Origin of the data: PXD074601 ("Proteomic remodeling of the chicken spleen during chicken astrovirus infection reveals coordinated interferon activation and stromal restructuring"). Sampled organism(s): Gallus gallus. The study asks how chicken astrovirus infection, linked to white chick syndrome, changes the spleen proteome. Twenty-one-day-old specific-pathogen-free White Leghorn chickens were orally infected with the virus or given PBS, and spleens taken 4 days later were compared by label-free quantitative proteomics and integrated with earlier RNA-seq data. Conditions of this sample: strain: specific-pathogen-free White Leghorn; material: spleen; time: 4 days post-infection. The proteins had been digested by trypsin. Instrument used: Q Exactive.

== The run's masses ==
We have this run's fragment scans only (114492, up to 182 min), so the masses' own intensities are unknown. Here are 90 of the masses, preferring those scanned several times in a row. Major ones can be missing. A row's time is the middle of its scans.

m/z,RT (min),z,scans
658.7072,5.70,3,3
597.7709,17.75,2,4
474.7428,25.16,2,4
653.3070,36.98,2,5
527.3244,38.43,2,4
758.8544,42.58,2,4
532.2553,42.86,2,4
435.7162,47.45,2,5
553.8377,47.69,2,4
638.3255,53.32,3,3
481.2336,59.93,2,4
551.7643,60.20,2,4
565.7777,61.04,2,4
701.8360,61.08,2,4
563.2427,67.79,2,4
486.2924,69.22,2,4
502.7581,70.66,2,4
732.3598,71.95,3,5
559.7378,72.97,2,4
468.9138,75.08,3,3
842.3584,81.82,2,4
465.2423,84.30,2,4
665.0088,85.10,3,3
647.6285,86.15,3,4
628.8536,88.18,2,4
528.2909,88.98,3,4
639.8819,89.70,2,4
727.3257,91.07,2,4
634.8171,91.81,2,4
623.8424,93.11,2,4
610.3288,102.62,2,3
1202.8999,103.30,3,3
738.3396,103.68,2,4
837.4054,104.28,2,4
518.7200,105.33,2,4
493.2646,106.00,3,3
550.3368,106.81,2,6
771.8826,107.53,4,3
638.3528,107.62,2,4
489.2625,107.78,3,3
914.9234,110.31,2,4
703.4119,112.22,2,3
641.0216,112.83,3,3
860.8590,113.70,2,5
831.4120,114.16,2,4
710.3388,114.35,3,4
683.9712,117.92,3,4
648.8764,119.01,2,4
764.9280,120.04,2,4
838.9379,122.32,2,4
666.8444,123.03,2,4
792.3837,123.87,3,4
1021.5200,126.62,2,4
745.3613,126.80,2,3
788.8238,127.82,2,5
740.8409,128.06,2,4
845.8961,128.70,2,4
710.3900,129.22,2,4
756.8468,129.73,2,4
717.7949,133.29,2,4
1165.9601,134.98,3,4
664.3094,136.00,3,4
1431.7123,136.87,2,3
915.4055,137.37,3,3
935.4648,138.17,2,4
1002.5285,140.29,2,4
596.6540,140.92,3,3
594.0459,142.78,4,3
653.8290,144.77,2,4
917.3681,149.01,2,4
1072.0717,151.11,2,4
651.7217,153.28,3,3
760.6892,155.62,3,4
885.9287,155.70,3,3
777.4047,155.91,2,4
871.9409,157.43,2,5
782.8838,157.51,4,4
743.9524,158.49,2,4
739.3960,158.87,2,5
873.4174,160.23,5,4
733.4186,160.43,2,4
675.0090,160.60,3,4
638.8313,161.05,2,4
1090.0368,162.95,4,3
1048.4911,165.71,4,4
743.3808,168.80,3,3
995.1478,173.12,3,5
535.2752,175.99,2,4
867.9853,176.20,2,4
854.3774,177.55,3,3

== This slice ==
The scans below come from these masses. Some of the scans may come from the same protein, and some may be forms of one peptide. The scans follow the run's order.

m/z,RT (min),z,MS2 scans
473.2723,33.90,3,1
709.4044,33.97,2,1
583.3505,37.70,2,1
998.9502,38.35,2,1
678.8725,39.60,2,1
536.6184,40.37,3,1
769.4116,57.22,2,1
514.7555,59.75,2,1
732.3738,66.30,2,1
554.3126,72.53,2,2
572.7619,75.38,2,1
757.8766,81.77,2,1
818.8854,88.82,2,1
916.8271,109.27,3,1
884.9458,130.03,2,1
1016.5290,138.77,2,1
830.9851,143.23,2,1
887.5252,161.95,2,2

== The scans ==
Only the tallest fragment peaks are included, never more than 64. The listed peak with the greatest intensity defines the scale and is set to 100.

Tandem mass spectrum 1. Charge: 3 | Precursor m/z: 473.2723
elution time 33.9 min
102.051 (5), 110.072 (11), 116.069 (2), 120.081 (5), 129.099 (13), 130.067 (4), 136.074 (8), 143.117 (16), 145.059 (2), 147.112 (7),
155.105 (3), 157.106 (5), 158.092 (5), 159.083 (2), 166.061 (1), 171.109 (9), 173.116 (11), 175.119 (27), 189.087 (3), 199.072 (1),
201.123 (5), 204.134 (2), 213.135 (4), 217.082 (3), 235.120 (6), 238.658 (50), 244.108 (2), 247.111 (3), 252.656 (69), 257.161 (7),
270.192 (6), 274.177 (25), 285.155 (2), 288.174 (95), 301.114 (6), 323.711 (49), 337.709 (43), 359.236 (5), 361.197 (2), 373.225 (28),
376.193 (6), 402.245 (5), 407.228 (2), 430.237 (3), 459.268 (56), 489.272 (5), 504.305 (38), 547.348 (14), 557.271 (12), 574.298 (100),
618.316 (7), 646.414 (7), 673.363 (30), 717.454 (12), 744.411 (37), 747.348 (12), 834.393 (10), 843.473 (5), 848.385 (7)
Sequence: LRPHAVAVN[Deamidated]GGAVR [high, 99%]
Protein: Uncharacterized protein (SIIL, A0A8V0Y3X9)
Identified fragments: 175.119: y1 | 173.116: y3 2+ | 402.245: y4 | 459.268: y5 | 574.298: y6 | 673.363: y7 | 843.473: y9 | 270.192: b2 | 504.305: b4 | 252.656: b4 2+ | 288.174: b5 2+ | 337.709: b6 2+ | 373.225: b7 2+ | 158.092: y1-NH3 | 257.161: y2-NH3 | 557.271: y6-NH3 | 235.120: int(PH) | 285.155: int(GGAV) | 301.114: int(N[Deamidated]GGA) | 110.072: imm. H

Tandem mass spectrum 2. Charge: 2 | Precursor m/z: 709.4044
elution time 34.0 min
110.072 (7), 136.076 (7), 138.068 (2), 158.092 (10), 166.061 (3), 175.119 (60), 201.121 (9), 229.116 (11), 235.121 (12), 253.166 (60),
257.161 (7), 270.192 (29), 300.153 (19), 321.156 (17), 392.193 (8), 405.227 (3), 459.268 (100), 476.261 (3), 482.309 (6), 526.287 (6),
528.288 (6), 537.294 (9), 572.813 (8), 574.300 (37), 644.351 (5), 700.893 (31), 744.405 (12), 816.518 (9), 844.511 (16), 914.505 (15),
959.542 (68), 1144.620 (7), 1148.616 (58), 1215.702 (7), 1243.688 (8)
Same neutral mass as scan 1, at another charge and at about the same time. The peaks in common include scan 1's b2, y1, y5 and y6.
Sequence: LRPHAVAVN[Deamidated]GGAVR [high, 99%]
Protein: Uncharacterized protein (SIIL, A0A8V0Y3X9)
Identified fragments: 175.119: y1 | 459.268: y5 | 574.300: y6 | 744.405: y8 | 914.505: y10 | 526.287: y11 2+ | 1148.616: y12 | 270.192: b2 | 844.511: b8 | 959.542: b9 | 537.294: b11 2+ | 1144.620: b12 | 572.813: b12 2+ | 1243.688: b13 | 158.092: y1-NH3 | 257.161: y2-NH3 | 644.351: y13-NH3 2+ | 253.166: b2-NH3 | 528.288: b11-H2O 2+ | 816.518: a8 | 1215.702: a13 | 700.893: precursor-NH3 2+ | 235.121: int(PH) | 405.227: int(PHAV) | 476.261: int(PHAVA) | 110.072: imm. H

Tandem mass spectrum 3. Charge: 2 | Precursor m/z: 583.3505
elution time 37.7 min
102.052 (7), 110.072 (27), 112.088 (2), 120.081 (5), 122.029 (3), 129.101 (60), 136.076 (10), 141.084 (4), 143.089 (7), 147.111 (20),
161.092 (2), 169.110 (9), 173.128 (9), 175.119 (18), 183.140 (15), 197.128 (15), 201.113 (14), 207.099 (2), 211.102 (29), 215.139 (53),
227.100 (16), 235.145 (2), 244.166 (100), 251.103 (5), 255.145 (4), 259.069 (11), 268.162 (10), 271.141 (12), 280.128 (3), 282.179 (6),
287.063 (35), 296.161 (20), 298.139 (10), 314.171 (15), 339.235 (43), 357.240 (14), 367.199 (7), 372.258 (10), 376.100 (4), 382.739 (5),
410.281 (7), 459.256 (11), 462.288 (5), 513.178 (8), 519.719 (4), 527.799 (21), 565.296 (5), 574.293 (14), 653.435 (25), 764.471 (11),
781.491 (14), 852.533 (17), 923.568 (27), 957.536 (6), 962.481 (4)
Sequence: ELAAQAPLKPK [high, 99%]
Protein: Metastasis associated 1 family member 2 (MTA2, A0A8V0XCH4)
Identified fragments: 147.111: y1 | 244.166: y2 | 372.258: y3 | 653.435: y6 | 781.491: y7 | 852.533: y8 | 923.568: y9 | 462.288: y9 2+ | 314.171: b3 | 129.101: y1-H2O | 764.471: y7-NH3 | 382.739: y7-NH3 2+ | 296.161: b3-H2O | 367.199: b4-H2O | 215.139: a2 | 271.141: int(AAQ)

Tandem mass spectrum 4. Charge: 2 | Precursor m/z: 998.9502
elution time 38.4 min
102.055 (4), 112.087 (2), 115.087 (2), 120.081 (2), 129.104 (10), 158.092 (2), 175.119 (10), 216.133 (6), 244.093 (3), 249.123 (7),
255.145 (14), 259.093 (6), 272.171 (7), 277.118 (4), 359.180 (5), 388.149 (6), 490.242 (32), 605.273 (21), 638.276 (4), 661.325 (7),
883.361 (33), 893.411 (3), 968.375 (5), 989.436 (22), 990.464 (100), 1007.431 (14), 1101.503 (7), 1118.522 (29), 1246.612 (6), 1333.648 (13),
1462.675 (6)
Sequence: EFEEESKQPTMTEQQR [high, 99%]
Protein: Metastasis associated 1 family member 2 (MTA2, A0A8V0XCH4)
Identified fragments: 175.119: y1 | 661.325: y5 | 893.411: y7 | 990.464: y8 | 1118.522: y9 | 1246.612: y10 | 1333.648: y11 | 277.118: b2 | 1007.431: b8 | 158.092: y1-NH3 | 1101.503: y9-NH3 | 388.149: b3-H2O | 102.055: a1 | 249.123: a2 | 216.133: int(SK) | 259.093: int(EE) | 112.087: imm. R-NH3 | 120.081: imm. F

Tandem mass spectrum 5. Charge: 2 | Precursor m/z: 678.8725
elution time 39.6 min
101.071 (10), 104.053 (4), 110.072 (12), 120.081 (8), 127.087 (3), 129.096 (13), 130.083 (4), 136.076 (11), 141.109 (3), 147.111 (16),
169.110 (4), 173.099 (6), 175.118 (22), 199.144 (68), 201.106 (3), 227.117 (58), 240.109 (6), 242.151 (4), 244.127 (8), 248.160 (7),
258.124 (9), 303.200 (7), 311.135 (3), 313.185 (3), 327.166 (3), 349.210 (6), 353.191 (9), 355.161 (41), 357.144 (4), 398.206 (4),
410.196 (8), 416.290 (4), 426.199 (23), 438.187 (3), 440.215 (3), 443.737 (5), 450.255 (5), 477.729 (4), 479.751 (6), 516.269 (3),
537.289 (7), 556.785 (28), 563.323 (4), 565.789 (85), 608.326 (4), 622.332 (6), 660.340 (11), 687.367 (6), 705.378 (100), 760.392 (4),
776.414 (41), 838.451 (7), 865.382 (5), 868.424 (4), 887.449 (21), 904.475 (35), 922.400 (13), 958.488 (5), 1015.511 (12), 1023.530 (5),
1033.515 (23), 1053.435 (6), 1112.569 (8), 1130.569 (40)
Sequence: ILPEQAPASTTTK [high, 99%]
Protein: Uncharacterized protein (SIIL, A0A8V0Y3X9)
Identified fragments: 147.111: y1 | 248.160: y2 | 349.210: y3 | 450.255: y4 | 537.289: y5 | 608.326: y6 | 705.378: y7 | 353.191: y7 2+ | 776.414: y8 | 904.475: y9 | 1033.515: y10 | 1130.569: y11 | 565.789: y11 2+ | 622.332: y12 2+ | 687.367: y7-H2O | 887.449: y9-NH3 | 443.737: y9-H2O 2+ | 1015.511: y10-H2O | 1112.569: y11-H2O | 556.785: y11-H2O 2+ | 563.323: b5-H2O | 327.166: int(APAS) | 355.161: int(PEQ) | 426.199: int(PEQA) | 101.071: imm. Q

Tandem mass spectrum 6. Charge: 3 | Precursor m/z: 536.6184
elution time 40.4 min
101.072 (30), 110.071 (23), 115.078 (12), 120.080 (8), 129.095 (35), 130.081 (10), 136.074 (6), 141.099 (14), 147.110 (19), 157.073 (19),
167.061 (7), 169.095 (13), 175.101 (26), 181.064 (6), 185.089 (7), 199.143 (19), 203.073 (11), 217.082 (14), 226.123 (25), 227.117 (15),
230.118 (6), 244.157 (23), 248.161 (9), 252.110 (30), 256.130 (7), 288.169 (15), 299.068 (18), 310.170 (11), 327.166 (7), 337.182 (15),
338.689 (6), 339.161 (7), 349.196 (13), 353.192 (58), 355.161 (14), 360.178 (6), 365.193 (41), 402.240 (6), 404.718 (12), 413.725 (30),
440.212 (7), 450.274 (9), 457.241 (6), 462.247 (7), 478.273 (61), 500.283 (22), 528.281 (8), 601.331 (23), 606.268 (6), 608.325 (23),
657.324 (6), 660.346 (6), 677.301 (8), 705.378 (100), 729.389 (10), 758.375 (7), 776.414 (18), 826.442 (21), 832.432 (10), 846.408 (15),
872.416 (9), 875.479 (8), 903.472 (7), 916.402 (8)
Relative to scan 5, this peptide measures about 251.10 Da heavier. Shared peaks include scan 5's y2, y6, y7, y7 2+ and y8.
Sequence: GGHILPEQAPASTTTK [high, 99%]
Protein: Uncharacterized protein (SIIL, A0A8V0Y3X9)
Identified fragments: 248.161: y2 | 608.325: y6 | 705.378: y7 | 353.192: y7 2+ | 776.414: y8 | 252.110: b3 | 365.193: b4 | 478.273: b5 | 288.169: b6 2+ | 832.432: b8 | 903.472: b9 | 875.479: a9 | 256.130: int(PAS) | 327.166: int(APAS) | 355.161: int(PEQ) | 101.072: imm. Q | 110.071: imm. H

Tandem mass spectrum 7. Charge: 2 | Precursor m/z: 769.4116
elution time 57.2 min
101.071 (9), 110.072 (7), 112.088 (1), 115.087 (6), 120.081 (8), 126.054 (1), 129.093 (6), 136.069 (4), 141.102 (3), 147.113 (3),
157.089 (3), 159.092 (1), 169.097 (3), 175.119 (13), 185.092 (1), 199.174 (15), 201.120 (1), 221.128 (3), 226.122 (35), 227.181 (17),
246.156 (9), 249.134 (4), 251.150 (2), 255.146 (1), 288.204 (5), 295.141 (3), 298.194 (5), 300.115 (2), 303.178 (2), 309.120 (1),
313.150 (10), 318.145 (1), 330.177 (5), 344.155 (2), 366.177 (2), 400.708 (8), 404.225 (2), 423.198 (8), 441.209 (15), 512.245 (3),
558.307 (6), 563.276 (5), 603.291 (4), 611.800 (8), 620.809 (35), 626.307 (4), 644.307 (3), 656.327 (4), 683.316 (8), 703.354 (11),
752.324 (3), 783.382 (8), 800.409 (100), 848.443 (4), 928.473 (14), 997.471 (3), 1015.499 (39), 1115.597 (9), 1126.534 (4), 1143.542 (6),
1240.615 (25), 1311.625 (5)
Sequence: LLAPQSQPPMATQR [high, 99%]
Protein: SWI/SNF related BAF chromatin remodeling complex subunit D2 (SMARCD2, A0A8V1A5P7)
Identified fragments: 175.119: y1 | 303.178: y2 | 404.225: y3 | 703.354: y6 | 800.409: y7 | 400.708: y7 2+ | 928.473: y8 | 1015.499: y9 | 1240.615: y11 | 620.809: y11 2+ | 656.327: y12 2+ | 783.382: y7-NH3 | 1126.534: y10-NH3 | 563.276: y10-H2O 2+ | 611.800: y11-H2O 2+ | 141.102: int(AP-CO) | 169.097: int(AP) | 295.141: int(PQS-H2O) | 313.150: int(PQS) | 344.155: int(QSQ) | 441.209: int(PQSQ) | 101.071: imm. Q | 112.088: imm. R-NH3

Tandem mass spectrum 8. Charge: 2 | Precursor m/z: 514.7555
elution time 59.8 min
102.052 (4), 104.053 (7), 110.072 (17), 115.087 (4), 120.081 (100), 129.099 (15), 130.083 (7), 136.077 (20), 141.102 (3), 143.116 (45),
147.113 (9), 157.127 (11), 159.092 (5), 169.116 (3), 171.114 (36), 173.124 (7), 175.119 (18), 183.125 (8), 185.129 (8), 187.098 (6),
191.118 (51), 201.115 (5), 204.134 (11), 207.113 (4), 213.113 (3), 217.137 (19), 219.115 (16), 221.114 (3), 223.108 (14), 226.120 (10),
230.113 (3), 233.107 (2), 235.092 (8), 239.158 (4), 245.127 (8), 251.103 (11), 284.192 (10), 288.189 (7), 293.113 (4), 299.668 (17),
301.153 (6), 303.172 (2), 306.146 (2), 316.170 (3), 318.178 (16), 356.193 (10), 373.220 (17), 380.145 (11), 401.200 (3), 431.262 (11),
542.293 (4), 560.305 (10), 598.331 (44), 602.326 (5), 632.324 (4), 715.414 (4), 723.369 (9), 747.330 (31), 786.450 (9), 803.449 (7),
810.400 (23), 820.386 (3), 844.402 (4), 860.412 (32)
Sequence: AFSYELNGK [high, 99%]
Protein: Uncharacterized protein (SIIL, A0A8V0Y3X9)
Identified fragments: 147.113: y1 | 204.134: y2 | 318.178: y3 | 431.262: y4 | 560.305: y5 | 723.369: y6 | 810.400: y7 | 219.115: b2 | 306.146: b3 | 301.153: y3-NH3 | 542.293: y5-H2O | 191.118: a2 | 380.145: int(SYE) | 120.081: imm. F | 136.077: imm. Y

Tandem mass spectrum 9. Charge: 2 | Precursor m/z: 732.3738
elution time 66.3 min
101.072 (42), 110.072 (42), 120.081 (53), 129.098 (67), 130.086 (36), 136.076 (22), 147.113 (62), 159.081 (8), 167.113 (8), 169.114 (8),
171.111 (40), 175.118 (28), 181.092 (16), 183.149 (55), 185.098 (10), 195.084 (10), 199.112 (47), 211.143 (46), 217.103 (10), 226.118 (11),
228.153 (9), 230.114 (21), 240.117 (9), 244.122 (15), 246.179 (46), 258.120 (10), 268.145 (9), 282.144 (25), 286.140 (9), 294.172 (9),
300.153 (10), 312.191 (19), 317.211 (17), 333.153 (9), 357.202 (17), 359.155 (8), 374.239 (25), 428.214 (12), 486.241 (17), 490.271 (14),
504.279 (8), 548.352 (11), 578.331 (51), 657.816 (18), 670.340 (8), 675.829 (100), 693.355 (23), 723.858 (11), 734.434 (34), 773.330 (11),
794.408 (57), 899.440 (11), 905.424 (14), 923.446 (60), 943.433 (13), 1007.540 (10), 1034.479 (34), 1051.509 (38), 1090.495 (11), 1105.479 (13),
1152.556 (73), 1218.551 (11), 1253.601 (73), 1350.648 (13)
Sequence: LPTTQETDGFQVK [high, 99%]
Protein: SWI/SNF related BAF chromatin remodeling complex subunit D2 (SMARCD2, A0A8V1A5P7)
Identified fragments: 147.113: y1 | 246.179: y2 | 374.239: y3 | 578.331: y5 | 693.355: y6 | 794.408: y7 | 923.446: y8 | 1051.509: y9 | 1152.556: y10 | 1253.601: y11 | 1350.648: y12 | 675.829: y12 2+ | 211.143: b2 | 312.191: b3 | 670.340: b6 | 943.433: b9 | 1090.495: b10 | 1218.551: b11 | 130.086: y1-NH3 | 504.279: y4-NH3 | 905.424: y8-H2O | 1034.479: y9-NH3 | 183.149: a2 | 723.858: precursor-NH3 2+ | 230.114: int(TQ) | 282.144: int(PTT-H2O) | 300.153: int(PTT) | 333.153: int(GFQ) | 359.155: int(TQE) | 428.214: int(PTTQ) | 101.072: imm. Q | 120.081: imm. F

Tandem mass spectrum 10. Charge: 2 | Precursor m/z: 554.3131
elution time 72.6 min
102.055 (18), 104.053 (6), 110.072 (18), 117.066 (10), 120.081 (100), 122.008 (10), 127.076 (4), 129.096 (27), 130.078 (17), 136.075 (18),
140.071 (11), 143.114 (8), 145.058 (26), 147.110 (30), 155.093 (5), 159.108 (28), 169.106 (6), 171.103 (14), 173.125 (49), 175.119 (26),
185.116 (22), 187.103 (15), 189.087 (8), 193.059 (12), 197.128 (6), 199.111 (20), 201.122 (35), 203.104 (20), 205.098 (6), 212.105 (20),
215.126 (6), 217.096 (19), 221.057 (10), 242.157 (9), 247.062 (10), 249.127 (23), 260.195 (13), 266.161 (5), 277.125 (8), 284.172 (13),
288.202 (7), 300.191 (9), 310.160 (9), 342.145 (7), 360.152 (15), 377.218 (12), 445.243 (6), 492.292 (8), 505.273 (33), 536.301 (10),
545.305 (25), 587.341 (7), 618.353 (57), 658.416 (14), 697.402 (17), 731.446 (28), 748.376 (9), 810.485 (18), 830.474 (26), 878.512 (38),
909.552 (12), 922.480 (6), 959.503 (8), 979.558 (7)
Sequence: QTFLLQTTR [high, 99%]
Protein: Metastasis associated 1 family member 2 (MTA2, A0A8V0XCH4)
Identified fragments: 175.119: y1 | 377.218: y3 | 505.273: y4 | 618.353: y5 | 731.446: y6 | 878.512: y7 | 979.558: y8 | 212.105: b2-H2O | 360.152: b3-NH3 | 545.305: precursor-H2O 2+ | 120.081: imm. F

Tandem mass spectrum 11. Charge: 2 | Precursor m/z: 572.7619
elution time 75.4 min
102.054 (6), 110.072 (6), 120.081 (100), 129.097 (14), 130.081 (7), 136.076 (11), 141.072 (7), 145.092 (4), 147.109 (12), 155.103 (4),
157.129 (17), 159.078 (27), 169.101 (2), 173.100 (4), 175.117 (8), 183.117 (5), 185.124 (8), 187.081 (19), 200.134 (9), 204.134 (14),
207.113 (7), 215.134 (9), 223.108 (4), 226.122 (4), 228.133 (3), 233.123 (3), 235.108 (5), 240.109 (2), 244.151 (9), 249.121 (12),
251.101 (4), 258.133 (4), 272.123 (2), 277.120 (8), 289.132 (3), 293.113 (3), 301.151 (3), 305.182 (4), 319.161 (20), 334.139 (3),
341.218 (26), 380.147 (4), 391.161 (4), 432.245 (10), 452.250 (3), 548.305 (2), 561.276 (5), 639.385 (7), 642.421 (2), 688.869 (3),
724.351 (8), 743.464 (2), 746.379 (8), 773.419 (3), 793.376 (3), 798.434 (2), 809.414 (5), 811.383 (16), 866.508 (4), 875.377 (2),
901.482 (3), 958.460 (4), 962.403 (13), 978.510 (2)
Sequence: DAFSYELN[Deamidated]GK [high, 99%]
Protein: Uncharacterized protein (SIIL, A0A8V0Y3X9)
Identified fragments: 204.134: y2 | 319.161: y3 | 432.245: y4 | 724.351: y6 | 811.383: y7 | 958.460: y8 | 334.139: b3 | 301.151: y3-H2O | 793.376: y7-H2O | 159.078: a2 | 207.113: int(FS-CO) | 223.108: int(SY-CO) | 235.108: int(FS) | 251.101: int(SY) | 293.113: int(YE) | 380.147: int(SYE) | 102.054: imm. E | 120.081: imm. F | 136.076: imm. Y

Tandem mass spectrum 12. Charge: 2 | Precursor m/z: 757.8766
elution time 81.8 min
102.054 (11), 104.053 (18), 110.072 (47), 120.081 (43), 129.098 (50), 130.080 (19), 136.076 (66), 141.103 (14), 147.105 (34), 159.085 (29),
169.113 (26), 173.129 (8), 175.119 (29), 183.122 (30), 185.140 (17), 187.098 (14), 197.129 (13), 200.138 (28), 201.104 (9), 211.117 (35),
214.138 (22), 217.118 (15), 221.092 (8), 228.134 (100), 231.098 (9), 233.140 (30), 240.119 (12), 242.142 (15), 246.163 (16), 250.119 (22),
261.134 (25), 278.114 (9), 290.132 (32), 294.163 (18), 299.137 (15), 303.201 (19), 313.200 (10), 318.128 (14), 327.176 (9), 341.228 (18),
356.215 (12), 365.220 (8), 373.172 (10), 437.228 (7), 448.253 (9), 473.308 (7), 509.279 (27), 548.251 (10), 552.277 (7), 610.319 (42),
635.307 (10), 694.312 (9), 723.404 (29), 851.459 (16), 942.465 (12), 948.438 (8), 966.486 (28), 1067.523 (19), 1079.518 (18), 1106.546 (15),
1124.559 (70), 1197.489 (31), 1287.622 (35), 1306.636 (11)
Sequence: LNYGTDQLTGSAFK [high, 99%]
Protein: FAD synthase (FLAD1, A0A8V1AB50)
Identified fragments: 365.220: y3 | 509.279: y5 | 610.319: y6 | 723.404: y7 | 851.459: y8 | 966.486: y9 | 1067.523: y10 | 1124.559: y11 | 1287.622: y12 | 228.134: b2 | 1106.546: y11-H2O | 635.307: y12-H2O 2+ | 200.138: a2 | 120.081: imm. F | 136.076: imm. Y

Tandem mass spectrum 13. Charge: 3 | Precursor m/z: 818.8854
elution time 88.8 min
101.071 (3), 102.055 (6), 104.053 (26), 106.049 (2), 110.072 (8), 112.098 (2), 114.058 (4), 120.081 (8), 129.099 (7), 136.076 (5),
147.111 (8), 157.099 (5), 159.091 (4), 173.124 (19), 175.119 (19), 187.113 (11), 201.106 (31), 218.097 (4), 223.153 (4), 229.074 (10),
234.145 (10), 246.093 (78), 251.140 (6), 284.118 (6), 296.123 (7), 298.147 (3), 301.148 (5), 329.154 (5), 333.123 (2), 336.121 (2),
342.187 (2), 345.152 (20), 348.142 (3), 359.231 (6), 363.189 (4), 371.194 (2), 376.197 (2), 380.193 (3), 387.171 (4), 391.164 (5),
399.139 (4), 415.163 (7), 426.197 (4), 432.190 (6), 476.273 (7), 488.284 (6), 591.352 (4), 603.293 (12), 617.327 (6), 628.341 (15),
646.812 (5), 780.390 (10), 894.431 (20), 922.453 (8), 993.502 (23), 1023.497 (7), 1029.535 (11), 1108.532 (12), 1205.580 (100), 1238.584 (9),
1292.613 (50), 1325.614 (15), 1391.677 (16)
Sequence: no reliable match
Seems to contain ions of: MNVSPDVNYEELAR (2+, m/z 818.89): 175.119: y1 | 246.093: b2 | 432.190: b4 | 488.284: y4 | 617.327: y5 | 780.390: y6 | 894.431: y7 | 993.502: y8 | 1108.532: y9 | 1205.580: y10 | 1292.613: y11 | 1391.677: y12

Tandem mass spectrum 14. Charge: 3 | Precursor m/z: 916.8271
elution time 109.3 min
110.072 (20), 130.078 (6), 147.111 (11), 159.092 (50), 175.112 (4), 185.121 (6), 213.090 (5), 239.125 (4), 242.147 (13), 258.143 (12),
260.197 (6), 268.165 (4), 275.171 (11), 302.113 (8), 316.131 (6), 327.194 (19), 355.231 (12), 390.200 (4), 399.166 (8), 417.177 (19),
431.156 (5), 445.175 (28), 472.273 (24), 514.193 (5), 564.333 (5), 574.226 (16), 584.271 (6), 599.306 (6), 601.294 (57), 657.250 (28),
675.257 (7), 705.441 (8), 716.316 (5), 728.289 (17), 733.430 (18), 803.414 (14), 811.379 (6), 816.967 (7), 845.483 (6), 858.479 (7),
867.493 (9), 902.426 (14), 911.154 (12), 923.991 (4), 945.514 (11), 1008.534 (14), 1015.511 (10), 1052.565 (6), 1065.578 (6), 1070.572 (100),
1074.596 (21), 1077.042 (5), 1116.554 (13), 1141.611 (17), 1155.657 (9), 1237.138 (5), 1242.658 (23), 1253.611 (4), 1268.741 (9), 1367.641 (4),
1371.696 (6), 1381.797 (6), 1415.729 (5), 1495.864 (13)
Sequence: LAGLLQHPDPIIINHTISVDPNDQK [high, 99%]
Protein: SWI/SNF related BAF chromatin remodeling complex subunit D2 (SMARCD2, A0A8V1A5P7)
Identified fragments: 147.111: y1 | 275.171: y2 | 390.200: y3 | 601.294: y5 | 716.316: y6 | 902.426: y8 | 1015.511: y9 | 1116.554: y10 | 1253.611: y11 | 1367.641: y12 | 1008.534: y18 2+ | 1077.042: y19 2+ | 242.147: b3 | 355.231: b4 | 733.430: b7 | 945.514: b9 | 1155.657: b11 | 1268.741: b12 | 1381.797: b13 | 1495.864: b14 | 816.967: b15 2+ | 867.493: b16 2+ | 1074.596: b20 2+ | 258.143: y2-NH3 | 584.271: y5-NH3 | 858.479: b16-H2O 2+ | 1065.578: b20-H2O 2+ | 705.441: a7 | 911.154: precursor-NH3 3+ | 110.072: imm. H

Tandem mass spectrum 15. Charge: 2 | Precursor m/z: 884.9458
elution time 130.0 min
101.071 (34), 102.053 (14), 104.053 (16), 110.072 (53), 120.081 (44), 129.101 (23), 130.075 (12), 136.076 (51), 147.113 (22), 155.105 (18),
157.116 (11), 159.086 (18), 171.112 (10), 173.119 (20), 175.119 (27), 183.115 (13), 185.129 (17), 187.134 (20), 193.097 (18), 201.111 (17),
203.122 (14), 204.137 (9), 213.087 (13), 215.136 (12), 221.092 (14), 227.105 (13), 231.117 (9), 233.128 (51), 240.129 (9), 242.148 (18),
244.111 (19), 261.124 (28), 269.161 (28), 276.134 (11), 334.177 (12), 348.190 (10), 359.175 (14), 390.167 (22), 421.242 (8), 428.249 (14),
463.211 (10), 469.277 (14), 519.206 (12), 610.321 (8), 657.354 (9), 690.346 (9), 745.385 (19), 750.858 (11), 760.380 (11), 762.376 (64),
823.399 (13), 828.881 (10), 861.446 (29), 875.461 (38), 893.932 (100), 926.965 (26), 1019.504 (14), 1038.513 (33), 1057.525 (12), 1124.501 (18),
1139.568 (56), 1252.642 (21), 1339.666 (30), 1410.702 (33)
Sequence: VMQASLTYLPEDFVR [fairly high, 90%]
Protein: Interleukin-1 receptor-associated kinase-like 2 (RCJMB04_29d24, Q5F382)
Identified fragments: 175.119: y1 | 762.376: y6 | 875.461: y7 | 1038.513: y8 | 1139.568: y9 | 1252.642: y10 | 1339.666: y11 | 1410.702: y12 | 231.117: b2 | 359.175: b3 | 203.122: a2 | 101.071: imm. Q | 104.053: imm. M | 120.081: imm. F | 136.076: imm. Y

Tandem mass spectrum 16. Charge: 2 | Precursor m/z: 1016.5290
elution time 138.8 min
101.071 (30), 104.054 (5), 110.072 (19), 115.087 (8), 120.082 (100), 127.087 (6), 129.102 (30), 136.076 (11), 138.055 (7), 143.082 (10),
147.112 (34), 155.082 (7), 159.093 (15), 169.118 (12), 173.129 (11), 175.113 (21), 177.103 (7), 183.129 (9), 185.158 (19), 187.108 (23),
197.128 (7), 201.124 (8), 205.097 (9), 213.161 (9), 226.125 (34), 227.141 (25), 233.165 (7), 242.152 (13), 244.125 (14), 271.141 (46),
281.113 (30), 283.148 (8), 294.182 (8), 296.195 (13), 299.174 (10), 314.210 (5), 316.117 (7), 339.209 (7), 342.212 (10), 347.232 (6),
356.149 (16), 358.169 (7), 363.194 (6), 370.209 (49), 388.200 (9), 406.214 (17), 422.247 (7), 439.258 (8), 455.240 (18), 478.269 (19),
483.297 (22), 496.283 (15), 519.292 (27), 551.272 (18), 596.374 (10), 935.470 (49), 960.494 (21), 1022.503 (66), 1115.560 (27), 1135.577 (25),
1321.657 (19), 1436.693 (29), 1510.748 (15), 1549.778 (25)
Sequence: AAQVILDWISPSSISTSEK [high, 99%]
Protein: Interleukin-1 receptor-associated kinase-like 2 (RCJMB04_29d24, Q5F382)
Identified fragments: 147.112: y1 | 363.194: y3 | 551.272: y5 | 935.470: y9 | 1022.503: y10 | 1135.577: y11 | 1321.657: y12 | 1436.693: y13 | 1549.778: y14 | 143.082: b2 | 271.141: b3 | 370.209: b4 | 483.297: b5 | 596.374: b6 | 129.102: y1-H2O | 115.087: a2 | 342.212: a4 | 299.174: int(AQV) | 101.071: imm. Q | 159.093: imm. W

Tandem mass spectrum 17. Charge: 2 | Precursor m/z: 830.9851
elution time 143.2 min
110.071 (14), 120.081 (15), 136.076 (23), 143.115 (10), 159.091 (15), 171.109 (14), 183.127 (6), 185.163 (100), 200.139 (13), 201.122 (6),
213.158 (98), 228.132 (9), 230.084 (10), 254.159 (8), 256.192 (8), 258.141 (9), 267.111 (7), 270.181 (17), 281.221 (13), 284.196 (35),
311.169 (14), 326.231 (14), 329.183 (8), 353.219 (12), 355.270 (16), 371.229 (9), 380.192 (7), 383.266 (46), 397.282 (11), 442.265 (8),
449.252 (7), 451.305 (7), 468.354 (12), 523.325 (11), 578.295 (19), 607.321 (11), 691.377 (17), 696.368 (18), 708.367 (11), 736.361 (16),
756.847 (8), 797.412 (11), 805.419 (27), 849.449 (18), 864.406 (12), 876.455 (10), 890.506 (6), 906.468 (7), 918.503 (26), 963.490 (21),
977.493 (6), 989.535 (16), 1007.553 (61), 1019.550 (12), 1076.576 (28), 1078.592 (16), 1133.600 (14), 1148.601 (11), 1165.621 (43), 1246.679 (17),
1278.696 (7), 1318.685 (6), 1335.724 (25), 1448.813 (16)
Sequence: LVLGISAPLTHELNLA [high, 99%]
Protein: Uncharacterized protein (SIIL, A0A8V0Y3X9)
Identified fragments: 696.368: y6 | 797.412: y7 | 1007.553: y9 | 1078.592: y10 | 1165.621: y11 | 1278.696: y12 | 1335.724: y13 | 1448.813: y14 | 213.158: b2 | 383.266: b4 | 989.535: y9-H2O | 1148.601: y11-NH3 | 1318.685: y13-NH3 | 185.163: a2 | 355.270: a4 | 201.122: int(IS) | 267.111: int(HE) | 270.181: int(VLG) | 284.196: int(LGI) | 329.183: int(GISA) | 371.229: int(LGIS) | 380.192: int(HEL) | 449.252: int(PLTH) | 578.295: int(PLTHE) | 691.377: int(PLTHEL) | 110.071: imm. H

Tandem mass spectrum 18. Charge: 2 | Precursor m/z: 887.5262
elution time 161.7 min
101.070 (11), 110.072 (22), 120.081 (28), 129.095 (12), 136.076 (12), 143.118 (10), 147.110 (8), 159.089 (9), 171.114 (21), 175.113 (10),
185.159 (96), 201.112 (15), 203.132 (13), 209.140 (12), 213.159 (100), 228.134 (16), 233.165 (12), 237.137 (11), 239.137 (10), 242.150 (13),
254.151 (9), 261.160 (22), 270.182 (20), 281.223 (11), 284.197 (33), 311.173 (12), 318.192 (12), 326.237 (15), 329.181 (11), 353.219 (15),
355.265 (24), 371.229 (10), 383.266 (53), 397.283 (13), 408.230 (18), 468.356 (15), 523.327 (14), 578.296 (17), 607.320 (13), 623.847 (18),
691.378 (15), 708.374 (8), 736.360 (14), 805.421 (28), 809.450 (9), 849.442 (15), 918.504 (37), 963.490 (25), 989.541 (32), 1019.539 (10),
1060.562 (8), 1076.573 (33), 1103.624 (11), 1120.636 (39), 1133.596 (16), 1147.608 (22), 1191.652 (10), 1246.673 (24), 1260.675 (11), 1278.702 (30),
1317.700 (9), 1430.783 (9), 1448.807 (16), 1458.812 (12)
Compared with scan 17, the neutral mass is about 113.08 Da heavier. Recurring here: scan 17's b2 and b4. Moved by the same mass: scan 17's y6 to 809.450 (y7 here), y9 to 1120.636 (y10 here), y11 to 1278.702 (y12 here), y13 to 1448.807 (y14 here).
Sequence: LVLGISAPLTHELNLAI [high, 99%]
Protein: Uncharacterized protein (SIIL, A0A8V0Y3X9)
Identified fragments: 809.450: y7 | 1120.636: y10 | 1278.702: y12 | 1448.807: y14 | 213.159: b2 | 383.266: b4 | 1458.812: b14 | 1430.783: y14-H2O | 270.182: int(VLG) | 284.197: int(LGI) | 329.181: int(GISA) | 371.229: int(LGIS) | 578.296: int(PLTHE) | 691.378: int(PLTHEL) | 110.072: imm. H

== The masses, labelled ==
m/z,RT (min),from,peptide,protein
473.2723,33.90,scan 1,LRPHAVAVN[Deamidated]GGAVR,SIIL
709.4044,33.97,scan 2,LRPHAVAVN[Deamidated]GGAVR,SIIL
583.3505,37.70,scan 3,ELAAQAPLKPK,MTA2
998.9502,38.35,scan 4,EFEEESKQPTMTEQQR,MTA2
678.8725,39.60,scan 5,ILPEQAPASTTTK,SIIL
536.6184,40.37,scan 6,GGHILPEQAPASTTTK,SIIL
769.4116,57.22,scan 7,LLAPQSQPPMATQR,SMARCD2
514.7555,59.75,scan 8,AFSYELNGK,SIIL
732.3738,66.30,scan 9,LPTTQETDGFQVK,SMARCD2
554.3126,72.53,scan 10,QTFLLQTTR,MTA2
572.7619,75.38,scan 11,DAFSYELN[Deamidated]GK,SIIL
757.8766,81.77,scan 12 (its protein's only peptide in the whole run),LNYGTDQLTGSAFK,FLAD1 (rests on one peptide)
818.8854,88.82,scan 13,unassigned,-
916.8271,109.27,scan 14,LAGLLQHPDPIIINHTISVDPNDQK,SMARCD2
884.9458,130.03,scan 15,VMQASLTYLPEDFVR,Interleukin-1 receptor-associated kinase-like 2 (Q5F382)
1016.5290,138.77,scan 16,AAQVILDWISPSSISTSEK,Interleukin-1 receptor-associated kinase-like 2 (Q5F382)
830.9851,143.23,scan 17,LVLGISAPLTHELNLA,SIIL
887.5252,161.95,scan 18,LVLGISAPLTHELNLAI,SIIL

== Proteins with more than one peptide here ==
- Scans 1, 2, 5, 6, 8, 11, 17 and 18: 7 peptides of Uncharacterized protein (SIIL, A0A8V0Y3X9). These scans cover residues 626-641, 718-731 and 733-759 of its 760 residues.
- Scans 3, 4 and 10: 3 peptides of Metastasis associated 1 family member 2 (MTA2, A0A8V0XCH4). These scans cover residues 65-80, 452-460 and 523-533 of its 606 residues.
- Scans 7, 9 and 14: 3 peptides of SWI/SNF related BAF chromatin remodeling complex subunit D2 (SMARCD2, A0A8V1A5P7). These scans cover residues 158-171, 304-316 and 404-428 of its 558 residues.
- Scans 15 and 16: 2 peptides of Interleukin-1 receptor-associated kinase-like 2 (RCJMB04_29d24, Q5F382). These scans cover residues 99-117 and 397-411 of its 691 residues.